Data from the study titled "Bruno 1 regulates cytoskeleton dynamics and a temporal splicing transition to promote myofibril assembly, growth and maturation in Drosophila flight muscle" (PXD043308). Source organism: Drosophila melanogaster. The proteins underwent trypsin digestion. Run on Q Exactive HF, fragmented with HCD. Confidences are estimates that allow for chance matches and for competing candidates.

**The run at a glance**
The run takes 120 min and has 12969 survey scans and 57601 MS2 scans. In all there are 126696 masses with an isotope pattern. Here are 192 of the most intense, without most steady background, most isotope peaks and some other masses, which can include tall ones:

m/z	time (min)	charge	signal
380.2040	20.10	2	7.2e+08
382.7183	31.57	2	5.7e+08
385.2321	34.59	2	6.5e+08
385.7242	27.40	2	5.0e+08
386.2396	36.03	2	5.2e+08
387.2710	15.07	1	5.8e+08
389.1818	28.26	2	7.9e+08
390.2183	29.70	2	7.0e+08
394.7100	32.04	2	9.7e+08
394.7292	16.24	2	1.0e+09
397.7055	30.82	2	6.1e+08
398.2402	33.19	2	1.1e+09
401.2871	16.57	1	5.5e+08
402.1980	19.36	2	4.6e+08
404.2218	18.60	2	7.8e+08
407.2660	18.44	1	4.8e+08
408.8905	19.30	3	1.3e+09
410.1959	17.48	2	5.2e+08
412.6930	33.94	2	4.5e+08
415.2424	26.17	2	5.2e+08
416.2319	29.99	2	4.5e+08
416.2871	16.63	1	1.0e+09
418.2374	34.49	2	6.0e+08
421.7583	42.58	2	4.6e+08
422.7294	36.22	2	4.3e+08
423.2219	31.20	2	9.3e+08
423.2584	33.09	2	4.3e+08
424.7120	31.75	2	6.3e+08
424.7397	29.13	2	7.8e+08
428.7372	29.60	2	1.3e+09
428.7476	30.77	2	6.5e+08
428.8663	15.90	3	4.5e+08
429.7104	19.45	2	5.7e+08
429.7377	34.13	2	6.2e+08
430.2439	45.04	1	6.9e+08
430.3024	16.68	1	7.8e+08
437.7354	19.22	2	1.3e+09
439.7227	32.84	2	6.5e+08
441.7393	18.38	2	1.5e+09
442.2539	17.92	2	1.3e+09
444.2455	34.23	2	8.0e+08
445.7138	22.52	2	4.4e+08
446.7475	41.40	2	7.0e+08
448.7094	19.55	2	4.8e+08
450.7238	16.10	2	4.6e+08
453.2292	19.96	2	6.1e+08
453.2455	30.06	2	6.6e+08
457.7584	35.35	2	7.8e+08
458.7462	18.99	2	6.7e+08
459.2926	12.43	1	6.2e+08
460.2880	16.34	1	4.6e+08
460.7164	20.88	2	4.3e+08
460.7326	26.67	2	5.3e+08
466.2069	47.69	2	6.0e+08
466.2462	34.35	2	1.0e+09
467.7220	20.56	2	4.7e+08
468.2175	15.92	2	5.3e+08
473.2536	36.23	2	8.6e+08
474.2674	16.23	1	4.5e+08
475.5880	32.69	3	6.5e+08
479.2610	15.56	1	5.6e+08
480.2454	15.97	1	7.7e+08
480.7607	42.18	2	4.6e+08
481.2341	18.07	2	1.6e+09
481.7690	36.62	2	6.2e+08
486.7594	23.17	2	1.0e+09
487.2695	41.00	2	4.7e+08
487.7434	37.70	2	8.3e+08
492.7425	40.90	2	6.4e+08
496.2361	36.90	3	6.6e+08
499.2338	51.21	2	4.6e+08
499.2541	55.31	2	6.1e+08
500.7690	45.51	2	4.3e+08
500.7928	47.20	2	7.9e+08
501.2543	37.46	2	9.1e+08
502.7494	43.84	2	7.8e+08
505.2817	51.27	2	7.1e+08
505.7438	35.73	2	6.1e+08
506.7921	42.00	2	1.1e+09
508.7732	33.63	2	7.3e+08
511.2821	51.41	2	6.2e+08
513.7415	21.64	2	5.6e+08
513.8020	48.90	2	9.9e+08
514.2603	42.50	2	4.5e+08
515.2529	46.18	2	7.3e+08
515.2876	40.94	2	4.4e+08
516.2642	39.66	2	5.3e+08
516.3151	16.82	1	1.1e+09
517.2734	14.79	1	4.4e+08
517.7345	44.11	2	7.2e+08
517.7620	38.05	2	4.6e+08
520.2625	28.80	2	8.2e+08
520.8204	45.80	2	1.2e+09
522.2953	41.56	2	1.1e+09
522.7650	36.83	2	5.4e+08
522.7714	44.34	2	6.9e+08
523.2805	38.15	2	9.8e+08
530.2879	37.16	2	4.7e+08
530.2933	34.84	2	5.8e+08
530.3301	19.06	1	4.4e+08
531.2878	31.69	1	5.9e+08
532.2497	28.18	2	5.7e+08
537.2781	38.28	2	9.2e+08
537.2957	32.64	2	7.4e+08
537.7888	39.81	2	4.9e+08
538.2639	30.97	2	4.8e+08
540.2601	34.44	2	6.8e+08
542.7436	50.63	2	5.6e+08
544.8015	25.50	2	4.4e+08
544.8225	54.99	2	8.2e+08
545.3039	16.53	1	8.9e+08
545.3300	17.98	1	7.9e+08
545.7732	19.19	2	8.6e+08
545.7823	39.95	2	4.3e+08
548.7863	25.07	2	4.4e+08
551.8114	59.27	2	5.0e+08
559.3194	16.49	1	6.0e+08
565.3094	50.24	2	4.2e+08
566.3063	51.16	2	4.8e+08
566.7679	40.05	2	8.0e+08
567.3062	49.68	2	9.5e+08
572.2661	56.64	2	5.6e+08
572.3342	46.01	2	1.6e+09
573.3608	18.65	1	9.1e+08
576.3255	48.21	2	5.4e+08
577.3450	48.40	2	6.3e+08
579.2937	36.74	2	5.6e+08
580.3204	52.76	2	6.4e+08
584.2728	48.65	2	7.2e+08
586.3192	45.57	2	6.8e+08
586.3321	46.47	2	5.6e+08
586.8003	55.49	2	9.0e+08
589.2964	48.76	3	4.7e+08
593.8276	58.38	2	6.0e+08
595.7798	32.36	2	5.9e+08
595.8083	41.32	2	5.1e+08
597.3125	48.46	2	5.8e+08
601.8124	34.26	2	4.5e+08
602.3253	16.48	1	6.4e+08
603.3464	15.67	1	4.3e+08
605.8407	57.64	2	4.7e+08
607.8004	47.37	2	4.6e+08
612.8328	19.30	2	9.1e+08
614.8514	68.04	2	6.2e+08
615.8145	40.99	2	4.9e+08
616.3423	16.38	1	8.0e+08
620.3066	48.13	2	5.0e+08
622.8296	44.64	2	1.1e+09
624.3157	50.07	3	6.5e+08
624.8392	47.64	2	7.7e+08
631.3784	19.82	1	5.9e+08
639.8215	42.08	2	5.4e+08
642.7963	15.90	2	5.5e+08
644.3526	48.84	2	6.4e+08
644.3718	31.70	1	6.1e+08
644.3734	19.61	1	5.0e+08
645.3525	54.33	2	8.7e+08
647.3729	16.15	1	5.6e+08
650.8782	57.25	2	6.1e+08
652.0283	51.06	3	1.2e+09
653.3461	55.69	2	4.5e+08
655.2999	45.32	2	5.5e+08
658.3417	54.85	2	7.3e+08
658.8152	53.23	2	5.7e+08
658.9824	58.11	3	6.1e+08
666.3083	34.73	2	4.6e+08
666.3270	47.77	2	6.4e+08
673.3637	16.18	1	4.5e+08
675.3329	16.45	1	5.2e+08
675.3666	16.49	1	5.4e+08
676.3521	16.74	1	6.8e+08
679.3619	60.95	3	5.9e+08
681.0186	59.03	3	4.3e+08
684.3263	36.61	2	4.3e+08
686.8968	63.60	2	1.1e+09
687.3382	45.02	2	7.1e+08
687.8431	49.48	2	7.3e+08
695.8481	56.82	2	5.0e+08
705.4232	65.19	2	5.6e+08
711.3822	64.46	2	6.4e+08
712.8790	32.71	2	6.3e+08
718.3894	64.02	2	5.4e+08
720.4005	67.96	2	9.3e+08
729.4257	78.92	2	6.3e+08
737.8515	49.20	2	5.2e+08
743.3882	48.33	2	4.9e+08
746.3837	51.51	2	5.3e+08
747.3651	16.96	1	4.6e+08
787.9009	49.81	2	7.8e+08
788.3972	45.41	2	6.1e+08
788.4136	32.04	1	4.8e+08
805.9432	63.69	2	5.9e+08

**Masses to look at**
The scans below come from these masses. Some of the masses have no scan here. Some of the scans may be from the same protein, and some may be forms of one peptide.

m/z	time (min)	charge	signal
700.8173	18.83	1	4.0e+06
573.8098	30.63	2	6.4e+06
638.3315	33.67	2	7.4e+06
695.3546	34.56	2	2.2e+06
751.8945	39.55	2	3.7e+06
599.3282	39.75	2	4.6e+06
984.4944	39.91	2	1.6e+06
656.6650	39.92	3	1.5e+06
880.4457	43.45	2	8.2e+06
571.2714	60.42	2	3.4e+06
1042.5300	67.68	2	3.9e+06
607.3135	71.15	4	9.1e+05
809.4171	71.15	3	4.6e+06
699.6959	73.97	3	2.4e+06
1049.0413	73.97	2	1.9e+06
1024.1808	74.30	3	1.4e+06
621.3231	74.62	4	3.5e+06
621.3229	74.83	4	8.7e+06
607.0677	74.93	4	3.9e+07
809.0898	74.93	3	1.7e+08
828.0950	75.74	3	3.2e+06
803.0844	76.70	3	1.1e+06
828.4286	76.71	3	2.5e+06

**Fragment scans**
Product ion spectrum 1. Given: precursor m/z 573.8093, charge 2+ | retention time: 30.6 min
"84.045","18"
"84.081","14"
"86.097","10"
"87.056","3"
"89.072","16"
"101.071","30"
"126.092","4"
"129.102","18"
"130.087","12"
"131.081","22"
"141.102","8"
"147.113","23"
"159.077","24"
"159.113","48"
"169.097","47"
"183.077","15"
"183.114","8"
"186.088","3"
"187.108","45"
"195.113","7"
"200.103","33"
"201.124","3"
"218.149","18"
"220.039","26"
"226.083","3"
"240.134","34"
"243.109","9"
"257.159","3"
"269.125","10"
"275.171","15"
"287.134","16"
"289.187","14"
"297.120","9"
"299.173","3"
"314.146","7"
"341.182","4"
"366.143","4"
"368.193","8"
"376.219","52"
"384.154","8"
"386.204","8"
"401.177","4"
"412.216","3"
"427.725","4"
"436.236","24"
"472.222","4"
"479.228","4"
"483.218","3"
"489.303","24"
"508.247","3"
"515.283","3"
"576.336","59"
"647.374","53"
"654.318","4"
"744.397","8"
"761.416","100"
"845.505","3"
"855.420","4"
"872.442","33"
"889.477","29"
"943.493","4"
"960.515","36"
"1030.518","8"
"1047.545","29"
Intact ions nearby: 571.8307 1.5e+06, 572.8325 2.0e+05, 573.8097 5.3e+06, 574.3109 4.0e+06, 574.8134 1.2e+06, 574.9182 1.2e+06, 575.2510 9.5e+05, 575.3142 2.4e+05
Peak identities: 147.113 is y1 +K, 218.149 is y2 +A, 289.187 is y3 +A, 376.219 is y4 +S, 489.303 is y5 +I, 576.336 is y6 +S, 647.374 is y7 +A, 761.416 is y8 +N, 889.477 is y9 +Q, 960.515 is y10 +A, 1047.545 is y11 +S, 187.108 is b2 +VS, 386.204 is b4 +AQ, 129.102 is y1-H2O, 130.087 is y1-NH3, 201.124 is y2-NH3, 872.442 is y9-NH3, 436.236 is y9-H2O^2+, 943.493 is y10-NH3, 1030.518 is y11-NH3, 169.097 is b2-H2O, 240.134 is b3-H2O, 368.193 is b4-H2O, 483.218 is b5-NH3, 159.113 is a2, 131.081 is int SA-CO, 159.077 is int SA, 186.088 is int NA, 200.103 is int AQ, 243.109 is int QN, 269.125 is int SAQ-H2O, 287.134 is int SAQ, 314.146 is int AQN, 401.177 is int SAQN, 84.045 is immonium Q-NH3, 84.081 is immonium K-NH3, 86.097 is immonium L/I, 87.056 is immonium N, 101.071 is immonium Q
Putative IDs:
1) VSAQNASISAAK (99%)

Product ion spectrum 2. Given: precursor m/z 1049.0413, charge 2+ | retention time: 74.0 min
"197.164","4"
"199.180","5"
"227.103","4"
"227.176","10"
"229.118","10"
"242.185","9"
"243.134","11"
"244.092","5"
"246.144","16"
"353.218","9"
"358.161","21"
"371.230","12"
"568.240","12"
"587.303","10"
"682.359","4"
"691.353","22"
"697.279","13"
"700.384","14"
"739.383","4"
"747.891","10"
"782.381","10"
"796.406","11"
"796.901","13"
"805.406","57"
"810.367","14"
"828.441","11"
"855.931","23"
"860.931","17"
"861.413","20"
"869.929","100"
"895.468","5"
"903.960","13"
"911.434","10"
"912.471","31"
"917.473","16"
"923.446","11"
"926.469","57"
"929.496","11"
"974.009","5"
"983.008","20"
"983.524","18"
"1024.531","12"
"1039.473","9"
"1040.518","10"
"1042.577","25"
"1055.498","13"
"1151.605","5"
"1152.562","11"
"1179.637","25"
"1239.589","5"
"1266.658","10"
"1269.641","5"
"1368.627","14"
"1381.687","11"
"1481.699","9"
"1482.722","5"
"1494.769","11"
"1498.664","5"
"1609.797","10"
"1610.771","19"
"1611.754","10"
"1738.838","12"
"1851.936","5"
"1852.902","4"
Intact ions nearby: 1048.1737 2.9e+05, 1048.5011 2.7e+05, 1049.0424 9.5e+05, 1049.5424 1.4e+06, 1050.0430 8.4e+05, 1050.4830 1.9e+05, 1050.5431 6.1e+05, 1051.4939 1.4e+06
Peak identities: 246.144 is y2 +LN, 1055.498 is y9, 1269.641 is y11 +TL, 242.185 is b2 +KL, 371.230 is b3 +E, 587.303 is b5 +SE, 700.384 is b6 +L, 828.441 is b7 +Q, 929.496 is b8 +T, 1042.577 is b9 +L, 1179.637 is b10 +H, 1266.658 is b11 +S, 1381.687 is b12 +D, 691.353 is b12^2+, 1494.769 is b13 +L, 747.891 is b13^2+, 1609.797 is b14 +D, 805.406 is b14^2+, 1738.838 is b15 +E, 869.929 is b15^2+, 1851.936 is b16 +L, 926.469 is b16^2+, 983.008 is b17^2+ +L, 229.118 is y2-NH3, 353.218 is b3-H2O, 912.471 is b8-NH3, 739.383 is b13-NH3^2+, 796.406 is b14-H2O^2+, 796.901 is b14-NH3^2+, 860.931 is b15-H2O^2+, 861.413 is b15-NH3^2+, 917.473 is b16-H2O^2+, 974.009 is b17-H2O^2+, 1040.518 is prec-NH3^2+, 199.180 is int LL-CO, 227.176 is int LL, 243.134 is int LE, 358.161 is int LDE
Putative IDs:
1) KLESELQTLHSDLDELLN (99%)

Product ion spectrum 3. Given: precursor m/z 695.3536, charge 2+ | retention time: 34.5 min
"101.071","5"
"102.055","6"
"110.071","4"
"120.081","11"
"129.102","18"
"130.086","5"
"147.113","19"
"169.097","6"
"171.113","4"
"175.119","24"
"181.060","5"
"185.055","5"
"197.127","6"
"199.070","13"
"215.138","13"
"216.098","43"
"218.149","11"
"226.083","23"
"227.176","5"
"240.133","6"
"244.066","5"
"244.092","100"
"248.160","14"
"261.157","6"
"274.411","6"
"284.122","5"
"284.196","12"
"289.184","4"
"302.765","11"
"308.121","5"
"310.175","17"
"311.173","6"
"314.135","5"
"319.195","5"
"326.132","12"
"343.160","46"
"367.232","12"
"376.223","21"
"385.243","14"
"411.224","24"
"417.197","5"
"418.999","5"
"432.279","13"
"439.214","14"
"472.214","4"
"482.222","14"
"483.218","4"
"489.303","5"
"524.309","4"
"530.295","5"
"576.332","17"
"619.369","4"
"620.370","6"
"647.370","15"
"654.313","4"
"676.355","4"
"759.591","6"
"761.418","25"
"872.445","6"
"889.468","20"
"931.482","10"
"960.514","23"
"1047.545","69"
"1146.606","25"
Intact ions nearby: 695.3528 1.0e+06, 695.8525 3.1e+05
Compared with scan 1, this peptide measures about 243.09 Da heavier. Recurring here: scan 1's y4, y5, y6, y7, y8, y9, y10 and y11.
Peak identities: 147.113 is y1 +K, 218.149 is y2 +A, 289.184 is y3 +A, 376.223 is y4 +S, 489.303 is y5 +I, 576.332 is y6 +S, 647.370 is y7 +A, 761.418 is y8 +N, 889.468 is y9 +Q, 960.514 is y10 +A, 1047.545 is y11 +S, 1146.606 is y12 +V, 244.092 is b2 +NE, 343.160 is b3 +V, 129.102 is y1-H2O, 130.086 is y1-NH3, 872.445 is y9-NH3, 226.083 is b2-H2O, 326.132 is b3-NH3, 483.218 is b5-H2O, 216.098 is a2, 101.071 is immonium Q, 102.055 is immonium E
Putative IDs:
1) NEVSAQNASISAAK (99%)

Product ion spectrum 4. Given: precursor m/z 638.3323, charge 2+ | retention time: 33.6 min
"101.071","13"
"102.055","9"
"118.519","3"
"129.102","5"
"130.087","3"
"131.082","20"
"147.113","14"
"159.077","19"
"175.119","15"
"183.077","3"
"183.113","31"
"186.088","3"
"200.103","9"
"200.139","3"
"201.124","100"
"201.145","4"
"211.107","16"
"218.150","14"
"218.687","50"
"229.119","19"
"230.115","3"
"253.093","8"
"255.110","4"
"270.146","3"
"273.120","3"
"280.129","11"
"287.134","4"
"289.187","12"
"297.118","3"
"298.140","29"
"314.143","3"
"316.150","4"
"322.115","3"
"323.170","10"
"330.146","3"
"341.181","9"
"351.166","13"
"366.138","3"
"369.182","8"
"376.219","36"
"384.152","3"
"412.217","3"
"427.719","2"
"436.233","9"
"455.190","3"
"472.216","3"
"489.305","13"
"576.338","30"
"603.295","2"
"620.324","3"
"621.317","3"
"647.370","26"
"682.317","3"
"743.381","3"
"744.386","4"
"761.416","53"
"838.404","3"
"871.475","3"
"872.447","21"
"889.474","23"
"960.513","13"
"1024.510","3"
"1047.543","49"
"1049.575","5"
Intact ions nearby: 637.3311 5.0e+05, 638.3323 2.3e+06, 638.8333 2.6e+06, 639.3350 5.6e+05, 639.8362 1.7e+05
Compared with scan 3, the neutral mass is about 114.04 Da lighter. Shared peaks include that scan's y4, y5, y6, y7, y8, y9, y10 and y11. Shifted by that mass: that scan's b3 to 229.119 (b2 here).
Peak identities: 147.113 is y1 +K, 218.150 is y2 +A, 289.187 is y3 +A, 376.219 is y4 +S, 489.305 is y5 +I, 576.338 is y6 +S, 647.370 is y7 +A, 761.416 is y8 +N, 889.474 is y9 +Q, 960.513 is y10 +A, 1047.543 is y11 +S, 229.119 is b2 +EV, 316.150 is b3 +S, 129.102 is y1-H2O, 130.087 is y1-NH3, 200.139 is y2-H2O, 744.386 is y8-NH3, 872.447 is y9-NH3, 436.233 is y9-H2O^2+, 211.107 is b2-H2O, 298.140 is b3-H2O, 369.182 is b4-H2O, 682.317 is b7-H2O, 102.055 is a1, 201.124 is a2, 131.082 is int SA-CO, 159.077 is int SA, 186.088 is int NA, 200.103 is int AQ, 230.115 is int SAA, 255.110 is int NAS-H2O, 273.120 is int NAS, 287.134 is int SAQ, 314.143 is int AQN, 101.071 is immonium Q
Putative IDs:
1) EVSAQNASISAAK (99%)

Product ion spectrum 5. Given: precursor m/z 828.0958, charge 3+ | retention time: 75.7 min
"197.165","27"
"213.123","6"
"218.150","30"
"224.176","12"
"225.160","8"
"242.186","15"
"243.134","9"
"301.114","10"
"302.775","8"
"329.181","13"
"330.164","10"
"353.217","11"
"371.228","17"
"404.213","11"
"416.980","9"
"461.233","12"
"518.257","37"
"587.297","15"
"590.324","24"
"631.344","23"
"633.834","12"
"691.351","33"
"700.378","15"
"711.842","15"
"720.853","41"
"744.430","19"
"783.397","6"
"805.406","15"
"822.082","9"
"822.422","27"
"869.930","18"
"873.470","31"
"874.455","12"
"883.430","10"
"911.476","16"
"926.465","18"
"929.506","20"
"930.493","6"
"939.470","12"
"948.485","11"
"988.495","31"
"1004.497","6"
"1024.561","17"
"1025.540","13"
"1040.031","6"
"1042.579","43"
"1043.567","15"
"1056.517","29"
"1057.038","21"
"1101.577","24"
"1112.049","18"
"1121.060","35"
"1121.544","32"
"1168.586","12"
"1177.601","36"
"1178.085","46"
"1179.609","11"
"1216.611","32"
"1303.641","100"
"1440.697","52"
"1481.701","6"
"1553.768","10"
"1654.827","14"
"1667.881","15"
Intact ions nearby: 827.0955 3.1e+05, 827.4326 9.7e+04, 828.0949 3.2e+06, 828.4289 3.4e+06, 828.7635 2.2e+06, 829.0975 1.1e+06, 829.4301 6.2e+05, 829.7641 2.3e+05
Relative to scan 2, the neutral mass is about 385.20 Da heavier. The peaks in common include that scan's b5, b6, b8, b9, b12^2+, b14^2+, b15^2+ and b16^2+. Moved by the same mass: that scan's y2 to 631.344 (y5 here), y9 to 1440.697 (y12 here), y11 to 1654.827 (y14 here).
Peak identities: 218.150 is y2 +AK, 404.213 is y3 +E[Carbamidomethyl], 518.257 is y4 +N, 631.344 is y5 +L, 744.430 is y6 +L, 873.470 is y7 +E, 988.495 is y8 +D, 1101.577 is y9 +L, 1216.611 is y10 +D, 1303.641 is y11 +S, 1440.697 is y12 +H, 720.853 is y12^2+, 1553.768 is y13 +L, 1654.827 is y14 +T, 948.485 is y16^2+ +LQ, 1056.517 is y18^2+ +SE, 1121.060 is y19^2+ +E, 1177.601 is y20^2+ +L, 242.186 is b2 +KL, 371.228 is b3 +E, 587.297 is b5 +SE, 700.378 is b6 +L, 929.506 is b8 +QT, 1042.579 is b9 +L, 590.324 is b10^2+ +H, 633.834 is b11^2+ +S, 691.351 is b12^2+ +D, 805.406 is b14^2+ +LD, 869.930 is b15^2+ +E, 926.465 is b16^2+ +L, 1040.031 is b18^2+ +LN, 1168.586 is b20^2+ +E[Carbamidomethyl]A, 711.842 is y12-H2O^2+, 883.430 is y15-NH3^2+, 939.470 is y16-H2O^2+, 1004.497 is y17-NH3^2+, 1112.049 is y19-H2O^2+, 224.176 is b2-H2O, 225.160 is b2-NH3, 353.217 is b3-H2O, 911.476 is b8-H2O, 1024.561 is b9-H2O, 1025.540 is b9-NH3, 822.082 is prec-H2O^3+, 822.422 is prec-NH3^3+, 243.134 is int LE, 301.114 is int NE[Carbamidomethyl], 330.164 is int LES
Putative IDs:
1) KLESELQTLHSDLDELLNE[Carbamidomethyl]AK (90%)

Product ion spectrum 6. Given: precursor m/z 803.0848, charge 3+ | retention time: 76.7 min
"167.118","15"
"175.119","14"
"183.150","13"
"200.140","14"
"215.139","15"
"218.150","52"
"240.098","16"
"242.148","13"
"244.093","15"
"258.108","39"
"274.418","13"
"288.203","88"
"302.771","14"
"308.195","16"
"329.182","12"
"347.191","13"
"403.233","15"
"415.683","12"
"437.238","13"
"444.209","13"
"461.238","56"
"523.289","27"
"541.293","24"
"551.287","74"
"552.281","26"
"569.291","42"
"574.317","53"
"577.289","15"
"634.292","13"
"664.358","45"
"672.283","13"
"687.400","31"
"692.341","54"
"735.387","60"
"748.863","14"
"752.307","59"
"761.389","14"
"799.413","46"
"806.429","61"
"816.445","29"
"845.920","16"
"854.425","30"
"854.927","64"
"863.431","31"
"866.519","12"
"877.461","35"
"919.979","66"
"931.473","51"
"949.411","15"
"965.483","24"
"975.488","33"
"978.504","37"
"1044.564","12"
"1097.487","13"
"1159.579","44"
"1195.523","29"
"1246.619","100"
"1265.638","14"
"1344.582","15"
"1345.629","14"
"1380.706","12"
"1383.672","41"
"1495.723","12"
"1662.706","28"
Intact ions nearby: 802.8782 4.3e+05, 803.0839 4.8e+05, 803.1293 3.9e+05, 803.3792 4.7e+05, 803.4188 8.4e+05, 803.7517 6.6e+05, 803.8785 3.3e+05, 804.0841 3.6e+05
Peak identities: 218.150 is y2 +AK, 347.191 is y3 +E, 461.238 is y4 +N, 574.317 is y5 +L, 687.400 is y6 +L, 816.445 is y7 +E, 931.473 is y8 +D, 1044.564 is y9 +L, 1159.579 is y10 +D, 1246.619 is y11 +S, 1383.672 is y12 +H, 692.341 is y12^2+, 799.413 is y14^2+ +TL, 863.431 is y15^2+ +Q, 919.979 is y16^2+ +L, 975.488 is y17^2+ +E[Dehydrated], 569.291 is b5, 200.140 is y2-H2O, 329.182 is y3-H2O, 444.209 is y4-NH3, 854.425 is y15-H2O^2+, 854.927 is y15-NH3^2+, 551.287 is b5-H2O, 664.358 is b6-H2O, 965.483 is b17-NH3^2+, 541.293 is a5, 215.139 is int TL, 242.148 is int LQ, 244.093 is int NE
Putative IDs:
1) KLESE[Dehydrated]LQTLHSDLDELLNEAK (55%)
2) KLE[Dehydrated]SELQTLHSDLDELLNEAK (15%)
3) KLES[Dehydrated]ELQTLHSDLDELLNEAK (15%)
The fragments leave the site open.

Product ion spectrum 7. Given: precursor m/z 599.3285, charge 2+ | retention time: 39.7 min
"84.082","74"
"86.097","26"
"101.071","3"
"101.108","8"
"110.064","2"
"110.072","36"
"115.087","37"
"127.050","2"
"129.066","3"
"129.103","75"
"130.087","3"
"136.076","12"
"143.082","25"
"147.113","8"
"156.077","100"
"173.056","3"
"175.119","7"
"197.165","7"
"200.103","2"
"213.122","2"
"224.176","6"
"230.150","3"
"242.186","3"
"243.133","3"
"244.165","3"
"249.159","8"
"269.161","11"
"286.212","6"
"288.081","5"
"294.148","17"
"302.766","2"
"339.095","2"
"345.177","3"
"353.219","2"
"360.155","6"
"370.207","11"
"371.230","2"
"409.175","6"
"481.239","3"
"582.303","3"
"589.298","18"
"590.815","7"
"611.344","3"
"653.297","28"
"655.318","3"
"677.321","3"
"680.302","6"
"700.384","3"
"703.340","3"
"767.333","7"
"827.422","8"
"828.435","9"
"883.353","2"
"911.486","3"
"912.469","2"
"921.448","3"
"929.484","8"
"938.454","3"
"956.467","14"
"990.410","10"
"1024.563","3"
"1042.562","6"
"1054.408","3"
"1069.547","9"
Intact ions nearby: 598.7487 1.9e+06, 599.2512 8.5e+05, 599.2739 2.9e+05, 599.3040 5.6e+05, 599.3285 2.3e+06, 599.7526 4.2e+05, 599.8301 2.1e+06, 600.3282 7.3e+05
Against scan 2, the neutral mass is about 899.43 Da lighter. The peaks in common include scan 2's b2, b3, b6, b7, b8 and b9. Moved by the same mass: that scan's y9 to 156.077 (y1 here), y11 to 370.207 (y3 here).
Peak identities: 156.077 is y1 +H, 269.161 is y2 +L, 370.207 is y3 +T, 611.344 is y5 +LQ, 827.422 is y7 +SE, 956.467 is y8 +E, 1069.547 is y9 +L, 242.186 is b2 +KL, 371.230 is b3 +E, 700.384 is b6 +SEL, 828.435 is b7 +Q, 929.484 is b8 +T, 1042.562 is b9 +L, 481.239 is y4-NH3, 938.454 is y8-H2O, 224.176 is b2-H2O, 353.219 is b3-H2O, 911.486 is b8-H2O, 912.469 is b8-NH3, 1024.563 is b9-H2O, 101.108 is a1, 590.815 is prec-NH3^2+, 243.133 is int LE, 84.082 is immonium K-NH3, 86.097 is immonium L/I, 101.071 is immonium Q, 110.072 is immonium H
Putative IDs:
1) KLESELQTLH (99%)

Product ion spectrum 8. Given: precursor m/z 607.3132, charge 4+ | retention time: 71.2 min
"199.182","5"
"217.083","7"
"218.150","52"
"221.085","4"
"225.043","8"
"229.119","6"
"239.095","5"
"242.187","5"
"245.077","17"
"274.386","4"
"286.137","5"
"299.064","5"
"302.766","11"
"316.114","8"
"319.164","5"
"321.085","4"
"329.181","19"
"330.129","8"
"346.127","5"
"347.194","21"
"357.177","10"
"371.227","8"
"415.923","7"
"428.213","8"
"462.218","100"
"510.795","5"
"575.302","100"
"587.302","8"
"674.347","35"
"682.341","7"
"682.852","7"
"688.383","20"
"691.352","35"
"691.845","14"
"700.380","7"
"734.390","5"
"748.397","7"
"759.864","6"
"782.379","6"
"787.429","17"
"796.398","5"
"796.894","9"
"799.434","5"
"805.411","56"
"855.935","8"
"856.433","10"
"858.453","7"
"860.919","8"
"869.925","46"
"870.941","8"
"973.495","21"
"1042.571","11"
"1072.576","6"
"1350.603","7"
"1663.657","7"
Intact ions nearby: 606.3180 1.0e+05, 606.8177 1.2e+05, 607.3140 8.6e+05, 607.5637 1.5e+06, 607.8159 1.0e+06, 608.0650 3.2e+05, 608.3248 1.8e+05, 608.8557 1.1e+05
Against scan 5, this peptide measures about 56.04 Da lighter. Shared peaks include scan 5's b3, b5, b6, b9, b12^2+, b14^2+, b15^2+ and y2. Shifted by that mass: that scan's y4 to 462.218, y5 to 575.302, y6 to 688.383.
Peak identities: 218.150 is y2 +AK, 347.194 is y3 +E, 462.218 is y4 +N[Deamidated], 575.302 is y5 +L, 688.383 is y6 +L, 242.187 is b2 +KL, 371.227 is b3 +E, 587.302 is b5 +SE, 700.380 is b6 +L, 1042.571 is b9 +QTL, 691.352 is b12^2+ +HSD, 805.411 is b14^2+ +LD, 869.925 is b15^2+ +E, 329.181 is y3-H2O, 799.434 is y7-H2O, 682.341 is b12-H2O^2+, 796.398 is b14-H2O^2+, 796.894 is b14-NH3^2+, 860.919 is b15-H2O^2+, 217.083 is int ES, 229.119 is int DL, 245.077 is int DE, 316.114 is int N[Deamidated]EA, 346.127 is int ESE
Putative IDs:
1) KLESELQTLHSDLDELLN[Deamidated]EAK (99%)

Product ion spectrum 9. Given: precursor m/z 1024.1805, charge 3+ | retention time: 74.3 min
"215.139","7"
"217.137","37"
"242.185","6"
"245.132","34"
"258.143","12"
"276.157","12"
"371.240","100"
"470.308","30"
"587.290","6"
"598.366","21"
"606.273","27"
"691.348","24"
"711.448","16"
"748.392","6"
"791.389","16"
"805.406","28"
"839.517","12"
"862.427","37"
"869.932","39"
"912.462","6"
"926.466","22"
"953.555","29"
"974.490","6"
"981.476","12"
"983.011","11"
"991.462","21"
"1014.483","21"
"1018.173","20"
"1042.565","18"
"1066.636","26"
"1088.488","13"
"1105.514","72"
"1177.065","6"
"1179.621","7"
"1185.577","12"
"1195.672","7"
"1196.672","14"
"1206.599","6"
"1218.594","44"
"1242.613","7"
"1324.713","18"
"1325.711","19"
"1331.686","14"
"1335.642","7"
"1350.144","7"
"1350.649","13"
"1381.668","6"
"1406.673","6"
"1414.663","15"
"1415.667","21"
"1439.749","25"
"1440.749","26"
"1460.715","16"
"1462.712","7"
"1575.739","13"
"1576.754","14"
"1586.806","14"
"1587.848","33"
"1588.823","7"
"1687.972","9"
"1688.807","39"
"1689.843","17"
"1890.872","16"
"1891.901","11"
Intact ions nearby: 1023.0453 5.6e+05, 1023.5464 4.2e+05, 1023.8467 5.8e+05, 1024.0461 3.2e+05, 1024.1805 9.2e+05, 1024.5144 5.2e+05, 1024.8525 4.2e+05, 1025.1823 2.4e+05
Relative to scan 5, the neutral mass is about 588.25 Da heavier. Recurring here: that scan's b2, b9, b12^2+, b14^2+, b15^2+ and b16^2+. Moved by the same mass, divided by the ion's charge: that scan's b20^2+ to 1462.712 (b25^2+ here), y8 to 1576.754 (y13 here), y9 to 1689.843 (y14 here), y11 to 1891.901 (y16 here), y16^2+ to 1242.613 (y21^2+ here).
Peak identities: 276.157 is y2 +EK, 606.273 is y5 +NSE, 1576.754 is y13, 1689.843 is y14 +L, 1891.901 is y16 +SD, 1242.613 is y21^2+, 1350.649 is y23^2+ +SE, 981.476 is y25^3+ +LE, 242.185 is b2 +KL, 1042.565 is b9, 1179.621 is b10 +H, 1381.668 is b12 +SD, 691.348 is b12^2+, 805.406 is b14^2+ +LD, 869.932 is b15^2+ +E, 926.466 is b16^2+ +L, 983.011 is b17^2+ +L, 1462.712 is b25^2+, 258.143 is y2-H2O, 1088.488 is y9-H2O, 1177.065 is y20-H2O^2+, 1406.673 is y24-NH3^2+, 912.462 is b8-NH3, 974.490 is b17-NH3^2+, 1018.173 is prec-H2O^3+
Putative IDs:
1) KLESELQTLHSDLDELLNEAK[Carboxymethyl]NSEEK (70%)

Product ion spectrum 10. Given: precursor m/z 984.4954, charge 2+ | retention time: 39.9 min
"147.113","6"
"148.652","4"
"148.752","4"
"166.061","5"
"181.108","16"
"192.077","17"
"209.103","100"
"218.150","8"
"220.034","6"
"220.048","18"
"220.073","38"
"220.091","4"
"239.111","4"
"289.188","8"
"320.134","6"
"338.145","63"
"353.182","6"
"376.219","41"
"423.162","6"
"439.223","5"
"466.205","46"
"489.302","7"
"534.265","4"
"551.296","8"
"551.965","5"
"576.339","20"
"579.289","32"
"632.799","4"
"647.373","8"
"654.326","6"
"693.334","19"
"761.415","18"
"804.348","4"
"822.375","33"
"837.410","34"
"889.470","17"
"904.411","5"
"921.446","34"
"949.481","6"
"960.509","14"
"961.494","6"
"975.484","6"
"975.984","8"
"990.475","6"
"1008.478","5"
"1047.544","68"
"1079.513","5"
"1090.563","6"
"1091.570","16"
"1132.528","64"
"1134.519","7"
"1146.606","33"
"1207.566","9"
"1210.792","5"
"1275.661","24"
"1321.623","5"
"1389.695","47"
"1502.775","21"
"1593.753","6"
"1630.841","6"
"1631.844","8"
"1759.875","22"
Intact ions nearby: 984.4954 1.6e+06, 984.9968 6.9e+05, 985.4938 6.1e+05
Compared with scan 3, this peptide measures about 578.28 Da heavier. Recurring here: scan 3's y5, y6, y7, y8, y9, y10, y11 and y12. Moved by the same mass: that scan's b2 to 822.375 (b7 here), b3 to 921.446 (b8 here).
Peak identities: 147.113 is y1 +K, 218.150 is y2 +A, 289.188 is y3 +A, 376.219 is y4 +S, 489.302 is y5 +I, 576.339 is y6 +S, 647.373 is y7 +A, 761.415 is y8 +N, 889.470 is y9 +Q, 960.509 is y10 +A, 1047.544 is y11 +S, 1146.606 is y12 +V, 1275.661 is y13 +E, 1389.695 is y14 +N, 1502.775 is y15 +L, 1630.841 is y16 +Q, 1759.875 is y17 +E, 209.103 is b2 +AH, 338.145 is b3 +E, 466.205 is b4 +Q, 579.289 is b5 +L, 693.334 is b6 +N, 822.375 is b7 +E, 921.446 is b8 +V, 1008.478 is b9 +S, 1079.513 is b10 +A, 1207.566 is b11 +Q, 1321.623 is b12 +N, 320.134 is b3-H2O, 904.411 is b8-NH3, 990.475 is b9-H2O, 181.108 is a2, 551.296 is a5, 975.484 is prec-H2O^2+, 975.984 is prec-NH3^2+, 1631.844 is y16 13C
Putative IDs:
1) AHEQLNEVSAQNASISAAK (99%)

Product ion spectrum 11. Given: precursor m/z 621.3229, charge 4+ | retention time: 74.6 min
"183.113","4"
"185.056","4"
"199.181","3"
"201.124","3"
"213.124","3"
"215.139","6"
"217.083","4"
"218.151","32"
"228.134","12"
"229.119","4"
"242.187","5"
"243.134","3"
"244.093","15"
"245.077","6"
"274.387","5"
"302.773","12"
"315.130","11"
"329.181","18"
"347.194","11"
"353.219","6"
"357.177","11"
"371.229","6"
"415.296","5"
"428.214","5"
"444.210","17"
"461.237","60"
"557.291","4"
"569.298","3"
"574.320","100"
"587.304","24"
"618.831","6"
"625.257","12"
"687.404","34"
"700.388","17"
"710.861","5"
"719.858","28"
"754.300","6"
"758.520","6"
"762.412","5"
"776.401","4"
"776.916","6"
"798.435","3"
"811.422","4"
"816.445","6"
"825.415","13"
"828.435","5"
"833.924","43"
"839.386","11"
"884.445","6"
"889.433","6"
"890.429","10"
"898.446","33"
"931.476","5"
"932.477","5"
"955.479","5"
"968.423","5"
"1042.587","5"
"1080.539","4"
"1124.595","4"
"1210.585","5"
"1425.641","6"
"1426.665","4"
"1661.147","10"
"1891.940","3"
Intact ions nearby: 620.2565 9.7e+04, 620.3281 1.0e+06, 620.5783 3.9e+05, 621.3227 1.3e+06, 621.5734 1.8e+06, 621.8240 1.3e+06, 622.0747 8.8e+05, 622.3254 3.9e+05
Same neutral mass as scan 5, at another charge. A modification may sit on another residue here, which would move the fragments between the two sites. Shared peaks include that scan's b2, b3, b5, b6, b9 and y2.
Peak identities: 218.151 is y2 +AK, 347.194 is y3 +E, 461.237 is y4 +N, 574.320 is y5 +L, 687.404 is y6 +L, 816.445 is y7 +E, 931.476 is y8 +D, 242.187 is b2 +KL, 371.229 is b3 +E, 587.304 is b5 +SE, 700.388 is b6 +L, 828.435 is b7 +Q, 1042.587 is b9 +TL, 618.831 is b10^2+ +H[Carbamidomethyl], 719.858 is b12^2+ +SD, 776.401 is b13^2+ +L, 833.924 is b14^2+ +D, 898.446 is b15^2+ +E, 201.124 is y2-NH3, 329.181 is y3-H2O, 444.210 is y4-NH3, 557.291 is y5-NH3, 798.435 is y7-H2O, 353.219 is b3-H2O, 569.298 is b5-H2O, 811.422 is b7-NH3, 710.861 is b12-H2O^2+, 825.415 is b14-NH3^2+, 889.433 is b15-H2O^2+, 1891.940 is b16-NH3, 215.139 is int TL, 217.083 is int ES, 228.134 is int LN, 229.119 is int DL, 243.134 is int LE, 244.093 is int NE, 245.077 is int DE, 315.130 is int NEA, 357.177 is int LNE, 428.214 is int LNEA, 932.477 is y8 13C
Putative IDs:
1) KLESELQTLH[Carbamidomethyl]SDLDELLNEAK (75%)

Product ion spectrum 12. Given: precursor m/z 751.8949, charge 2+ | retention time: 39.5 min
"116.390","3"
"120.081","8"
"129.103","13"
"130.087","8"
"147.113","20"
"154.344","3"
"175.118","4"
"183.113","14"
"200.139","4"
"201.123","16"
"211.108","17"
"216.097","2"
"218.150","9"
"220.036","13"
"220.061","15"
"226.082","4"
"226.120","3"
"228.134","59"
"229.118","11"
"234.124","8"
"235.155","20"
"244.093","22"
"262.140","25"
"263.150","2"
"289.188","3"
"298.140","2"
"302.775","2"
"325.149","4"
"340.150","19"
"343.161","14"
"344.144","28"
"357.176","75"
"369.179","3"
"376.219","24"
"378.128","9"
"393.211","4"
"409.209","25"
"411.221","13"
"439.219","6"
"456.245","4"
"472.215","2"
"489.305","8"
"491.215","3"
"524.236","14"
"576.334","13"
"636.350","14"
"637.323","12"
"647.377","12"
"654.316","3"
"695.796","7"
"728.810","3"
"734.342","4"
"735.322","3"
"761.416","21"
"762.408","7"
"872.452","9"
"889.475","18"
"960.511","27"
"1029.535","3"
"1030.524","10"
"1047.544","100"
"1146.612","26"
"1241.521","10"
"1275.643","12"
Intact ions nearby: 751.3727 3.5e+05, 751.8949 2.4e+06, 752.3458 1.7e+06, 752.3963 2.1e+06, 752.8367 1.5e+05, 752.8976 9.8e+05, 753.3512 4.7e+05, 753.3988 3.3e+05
Compared with scan 3, the neutral mass is about 113.08 Da heavier. Shared peaks include that scan's y5, y6, y7, y8, y9, y10, y11 and y12. Shifted by that mass: scan 3's b2 to 357.176 (b3 here), b3 to 456.245 (b4 here).
Peak identities: 147.113 is y1 +K, 218.150 is y2 +A, 289.188 is y3 +A, 376.219 is y4 +S, 489.305 is y5 +I, 576.334 is y6 +S, 647.377 is y7 +A, 761.416 is y8 +N, 889.475 is y9 +Q, 960.511 is y10 +A, 1047.544 is y11 +S, 1146.612 is y12 +V, 1275.643 is y13 +E, 228.134 is b2 +LN, 357.176 is b3 +E, 456.245 is b4 +V, 129.103 is y1-H2O, 130.087 is y1-NH3, 201.123 is y2-NH3, 872.452 is y9-NH3, 1029.535 is y11-H2O, 1030.524 is y11-NH3, 211.108 is b2-NH3, 340.150 is b3-NH3, 439.219 is b4-NH3, 200.139 is a2, 216.097 is int NE-CO, 226.082 is int NE-H2O, 229.118 is int EV, 244.093 is int NE, 325.149 is int NEV-H2O, 343.161 is int NEV
Putative IDs:
1) LNEVSAQNASISAAK (99%)

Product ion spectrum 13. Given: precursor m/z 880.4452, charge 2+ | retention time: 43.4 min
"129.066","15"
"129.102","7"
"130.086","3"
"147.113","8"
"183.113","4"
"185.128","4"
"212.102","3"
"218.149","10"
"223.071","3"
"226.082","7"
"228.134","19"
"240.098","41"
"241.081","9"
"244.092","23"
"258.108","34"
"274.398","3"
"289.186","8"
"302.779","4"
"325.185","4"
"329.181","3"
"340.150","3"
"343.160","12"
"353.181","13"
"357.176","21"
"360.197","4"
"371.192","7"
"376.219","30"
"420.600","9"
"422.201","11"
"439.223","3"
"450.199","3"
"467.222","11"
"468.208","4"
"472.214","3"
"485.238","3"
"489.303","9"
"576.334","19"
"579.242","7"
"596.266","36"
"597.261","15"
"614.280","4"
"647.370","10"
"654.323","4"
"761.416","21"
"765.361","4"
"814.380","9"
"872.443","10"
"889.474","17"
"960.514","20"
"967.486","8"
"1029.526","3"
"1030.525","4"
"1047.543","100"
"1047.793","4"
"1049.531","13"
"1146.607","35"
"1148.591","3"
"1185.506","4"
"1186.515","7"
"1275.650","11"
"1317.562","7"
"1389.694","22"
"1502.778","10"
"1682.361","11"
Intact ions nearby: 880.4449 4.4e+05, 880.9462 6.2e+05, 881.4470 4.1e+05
Relative to scan 10, this peptide measures about 208.10 Da lighter. Shared peaks include scan 10's y8, y9, y10, y11, y12, y13, y14 and y15. Shifted by that mass: scan 10's b4 to 258.108 (b2 here), b5 to 371.192 (b3 here), b6 to 485.238 (b4 here), b7 to 614.280 (b5 here).
Peak identities: 147.113 is y1 +K, 218.149 is y2 +A, 289.186 is y3 +A, 376.219 is y4 +S, 489.303 is y5 +I, 576.334 is y6 +S, 647.370 is y7 +A, 761.416 is y8 +N, 889.474 is y9 +Q, 960.514 is y10 +A, 1047.543 is y11 +S, 1146.607 is y12 +V, 1275.650 is y13 +E, 1389.694 is y14 +N, 1502.778 is y15 +L, 258.108 is b2 +EQ, 371.192 is b3 +L, 485.238 is b4 +N, 614.280 is b5 +E, 129.102 is y1-H2O, 130.086 is y1-NH3, 872.443 is y9-NH3, 1029.526 is y11-H2O, 1030.525 is y11-NH3, 240.098 is b2-H2O, 241.081 is b2-NH3, 353.181 is b3-H2O, 467.222 is b4-H2O, 468.208 is b4-NH3, 596.266 is b5-H2O, 226.082 is int NE-H2O, 228.134 is int LN, 244.092 is int NE, 343.160 is int NEV, 357.176 is int LNE
Putative IDs:
1) EQLNEVSAQNASISAAK (99%)

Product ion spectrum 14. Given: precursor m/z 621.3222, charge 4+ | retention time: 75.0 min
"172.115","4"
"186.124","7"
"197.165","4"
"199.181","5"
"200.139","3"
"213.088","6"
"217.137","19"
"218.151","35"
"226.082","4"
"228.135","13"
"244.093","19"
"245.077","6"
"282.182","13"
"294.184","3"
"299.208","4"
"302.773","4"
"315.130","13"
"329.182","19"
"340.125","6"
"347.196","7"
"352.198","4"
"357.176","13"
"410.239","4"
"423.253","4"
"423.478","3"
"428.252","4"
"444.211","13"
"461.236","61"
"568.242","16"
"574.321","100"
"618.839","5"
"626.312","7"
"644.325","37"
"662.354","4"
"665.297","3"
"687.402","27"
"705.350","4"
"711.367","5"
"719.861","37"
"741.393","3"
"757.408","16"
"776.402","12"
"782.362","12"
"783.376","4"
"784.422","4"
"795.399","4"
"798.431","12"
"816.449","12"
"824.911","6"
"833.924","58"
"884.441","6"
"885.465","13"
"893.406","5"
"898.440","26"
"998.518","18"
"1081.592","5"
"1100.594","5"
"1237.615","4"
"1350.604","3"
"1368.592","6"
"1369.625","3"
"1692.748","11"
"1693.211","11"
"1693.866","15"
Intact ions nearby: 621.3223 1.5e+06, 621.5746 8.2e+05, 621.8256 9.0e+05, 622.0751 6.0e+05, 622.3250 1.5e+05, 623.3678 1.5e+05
Peak identities: 218.151 is y2 +AK, 347.196 is y3 +E, 461.236 is y4 +N, 574.321 is y5 +L, 687.402 is y6 +L, 816.449 is y7 +E, 299.208 is b2 +K[Carbamidomethyl]L, 428.252 is b3 +E, 644.325 is b5 +SE, 757.408 is b6 +L, 885.465 is b7 +Q, 618.839 is b10^2+ +TLH, 662.354 is b11^2+ +S, 719.861 is b12^2+ +D, 776.402 is b13^2+ +L, 833.924 is b14^2+ +D, 898.440 is b15^2+ +E, 200.139 is y2-H2O, 329.182 is y3-H2O, 444.211 is y4-NH3, 798.431 is y7-H2O, 282.182 is b2-NH3, 410.239 is b3-H2O, 626.312 is b5-H2O, 1081.592 is b9-H2O, 824.911 is b14-H2O^2+, 226.082 is int NE-H2O, 228.135 is int LN, 244.093 is int NE, 245.077 is int DE, 315.130 is int NEA, 340.125 is int HSD, 352.198 is int TLH, 357.176 is int LNE
Putative IDs:
1) K[Carbamidomethyl]LESELQTLHSDLDELLNEAK (75%)
2) [Carbamidomethyl]-KLESELQTLHSDLDELLNEAK (15%)
The fragments leave the site open.

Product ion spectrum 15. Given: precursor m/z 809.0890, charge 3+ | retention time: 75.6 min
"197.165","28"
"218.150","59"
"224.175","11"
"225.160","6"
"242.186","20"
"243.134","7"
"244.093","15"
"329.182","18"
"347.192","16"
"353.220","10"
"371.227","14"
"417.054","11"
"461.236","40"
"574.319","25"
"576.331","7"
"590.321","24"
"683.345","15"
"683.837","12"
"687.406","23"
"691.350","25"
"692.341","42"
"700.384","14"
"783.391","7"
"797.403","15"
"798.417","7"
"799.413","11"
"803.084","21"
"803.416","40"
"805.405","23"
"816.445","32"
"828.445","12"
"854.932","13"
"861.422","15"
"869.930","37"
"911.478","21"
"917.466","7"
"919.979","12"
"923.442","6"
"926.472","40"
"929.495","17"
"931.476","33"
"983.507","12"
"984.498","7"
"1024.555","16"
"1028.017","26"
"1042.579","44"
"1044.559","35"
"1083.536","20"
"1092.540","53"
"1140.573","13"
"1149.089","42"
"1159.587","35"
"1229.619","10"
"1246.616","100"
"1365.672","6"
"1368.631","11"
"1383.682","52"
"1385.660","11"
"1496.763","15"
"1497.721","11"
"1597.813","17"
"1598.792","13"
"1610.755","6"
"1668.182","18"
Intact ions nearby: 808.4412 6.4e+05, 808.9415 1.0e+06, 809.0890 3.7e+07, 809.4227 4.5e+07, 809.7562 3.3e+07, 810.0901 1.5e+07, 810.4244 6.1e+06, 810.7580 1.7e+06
Compared with scan 5, this peptide measures about 57.02 Da lighter. Shared peaks include scan 5's b8, b9, b10^2+, b12^2+, b14^2+, b15^2+, b16^2+ and y2. Moved by the same mass: that scan's y3 to 347.192, y4 to 461.236, y5 to 574.319, y6 to 687.406, y7 to 816.445.
Peak identities: 218.150 is y2 +AK, 347.192 is y3 +E, 461.236 is y4 +N, 574.319 is y5 +L, 687.406 is y6 +L, 816.445 is y7 +E, 931.476 is y8 +D, 1044.559 is y9 +L, 1159.587 is y10 +D, 1246.616 is y11 +S, 1383.682 is y12 +H, 692.341 is y12^2+, 1496.763 is y13 +L, 1597.813 is y14 +T, 799.413 is y14^2+, 919.979 is y16^2+ +LQ, 984.498 is y17^2+ +E, 1028.017 is y18^2+ +S, 1092.540 is y19^2+ +E, 1149.089 is y20^2+ +L, 242.186 is b2 +KL, 371.227 is b3 +E, 700.384 is b6 +SEL, 828.445 is b7 +Q, 929.495 is b8 +T, 1042.579 is b9 +L, 590.321 is b10^2+ +H, 691.350 is b12^2+ +SD, 805.405 is b14^2+ +LD, 869.930 is b15^2+ +E, 926.472 is b16^2+ +L, 329.182 is y3-H2O, 1365.672 is y12-H2O, 683.345 is y12-H2O^2+, 683.837 is y12-NH3^2+, 854.932 is y15-NH3^2+, 1083.536 is y19-H2O^2+, 1140.573 is y20-NH3^2+, 224.175 is b2-H2O, 225.160 is b2-NH3, 353.220 is b3-H2O, 911.478 is b8-H2O, 861.422 is b15-NH3^2+, 917.466 is b16-H2O^2+, 803.084 is prec-H2O^3+, 803.416 is prec-NH3^3+, 243.134 is int LE, 244.093 is int NE
Putative IDs:
1) KLESELQTLHSDLDELLNEAK (99%)

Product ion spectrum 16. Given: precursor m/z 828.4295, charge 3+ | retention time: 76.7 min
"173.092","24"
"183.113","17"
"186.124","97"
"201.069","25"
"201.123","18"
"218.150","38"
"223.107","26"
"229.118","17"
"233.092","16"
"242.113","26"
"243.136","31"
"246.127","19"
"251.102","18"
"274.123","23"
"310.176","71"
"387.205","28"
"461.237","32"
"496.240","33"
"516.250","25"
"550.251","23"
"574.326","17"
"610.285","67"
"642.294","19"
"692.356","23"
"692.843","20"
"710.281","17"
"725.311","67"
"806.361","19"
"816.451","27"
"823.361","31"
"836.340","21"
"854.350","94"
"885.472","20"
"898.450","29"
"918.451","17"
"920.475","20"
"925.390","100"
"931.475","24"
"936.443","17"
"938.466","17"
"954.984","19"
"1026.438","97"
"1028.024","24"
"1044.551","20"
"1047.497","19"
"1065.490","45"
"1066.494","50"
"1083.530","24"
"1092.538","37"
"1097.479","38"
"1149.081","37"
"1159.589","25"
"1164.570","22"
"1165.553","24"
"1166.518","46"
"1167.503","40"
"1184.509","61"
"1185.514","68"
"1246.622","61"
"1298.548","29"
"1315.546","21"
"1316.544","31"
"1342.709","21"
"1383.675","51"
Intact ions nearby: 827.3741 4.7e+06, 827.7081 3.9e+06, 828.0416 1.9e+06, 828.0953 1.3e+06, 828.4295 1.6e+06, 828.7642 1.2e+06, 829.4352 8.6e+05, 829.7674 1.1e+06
Compared with scan 15, this peptide measures about 58.02 Da heavier. The peaks in common include scan 15's y8, y9, y10, y11, y12, y18^2+, y19^2+ and y20^2+.
Peak identities: 218.150 is y2 +AK, 461.237 is y4 +NE, 574.326 is y5 +L, 816.451 is y7 +EL, 931.475 is y8 +D, 1044.551 is y9 +L, 1159.589 is y10 +D, 1246.622 is y11 +S, 1383.675 is y12 +H, 1028.024 is y18^2+, 1092.538 is y19^2+ +E, 1149.081 is y20^2+ +L, 201.123 is y2-NH3, 1083.530 is y19-H2O^2+
Putative IDs:
1) K[Carboxymethyl]LESELQTLHSDLDELLNEAK (75%)

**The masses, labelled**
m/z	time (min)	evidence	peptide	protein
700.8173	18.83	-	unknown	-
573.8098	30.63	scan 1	VSAQNASISAAK	Mhc
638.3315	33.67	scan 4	EVSAQNASISAAK	Mhc
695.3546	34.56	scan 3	NEVSAQNASISAAK	Mhc
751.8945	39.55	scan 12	LNEVSAQNASISAAK	Mhc
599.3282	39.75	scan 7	KLESELQTLH	Mhc
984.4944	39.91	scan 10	AHEQLNEVSAQNASISAAK	Mhc
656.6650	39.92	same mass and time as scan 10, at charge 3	AHEQLNEVSAQNASISAAK	Mhc
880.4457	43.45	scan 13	EQLNEVSAQNASISAAK	Mhc
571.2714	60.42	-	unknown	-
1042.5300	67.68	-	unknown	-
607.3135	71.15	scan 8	KLESELQTLHSDLDELLN[Deamidated]EAK	Mhc
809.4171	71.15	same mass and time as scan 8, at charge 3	KLESELQTLHSDLDELLN[Deamidated]EAK	Mhc
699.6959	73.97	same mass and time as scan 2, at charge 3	KLESELQTLHSDLDELLN	Mhc
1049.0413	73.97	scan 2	KLESELQTLHSDLDELLN	Mhc
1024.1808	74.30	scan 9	KLESELQTLHSDLDELLNEAK[Carboxymethyl]NSEEK (uncertain)	Mhc, if the peptide is right
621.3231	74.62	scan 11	KLESELQTLH[Carbamidomethyl]SDLDELLNEAK (uncertain)	Mhc, if the peptide is right
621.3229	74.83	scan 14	K[Carbamidomethyl]LESELQTLHSDLDELLNEAK (site uncertain)	Mhc
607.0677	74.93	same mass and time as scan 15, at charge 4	KLESELQTLHSDLDELLNEAK	Mhc
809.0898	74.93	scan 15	KLESELQTLHSDLDELLNEAK	Mhc
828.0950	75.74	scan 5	KLESELQTLHSDLDELLNE[Carbamidomethyl]AK	Mhc
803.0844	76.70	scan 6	KLESE[Dehydrated]LQTLHSDLDELLNEAK (site uncertain)	Mhc
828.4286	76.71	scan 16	K[Carboxymethyl]LESELQTLHSDLDELLNEAK (uncertain)	Mhc, if the peptide is right

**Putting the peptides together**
- Scans 1, 2, 3, 4, 5, 6, 7, 8, 10, 12, 13, 14 and 15: 9 peptides of Myosin heavy chain, muscle (Mhc, P05661). These scans cover residues 1708-1726 and 1728-1748 of its 1962 residues. Scans 9, 11 and 16 may belong here too.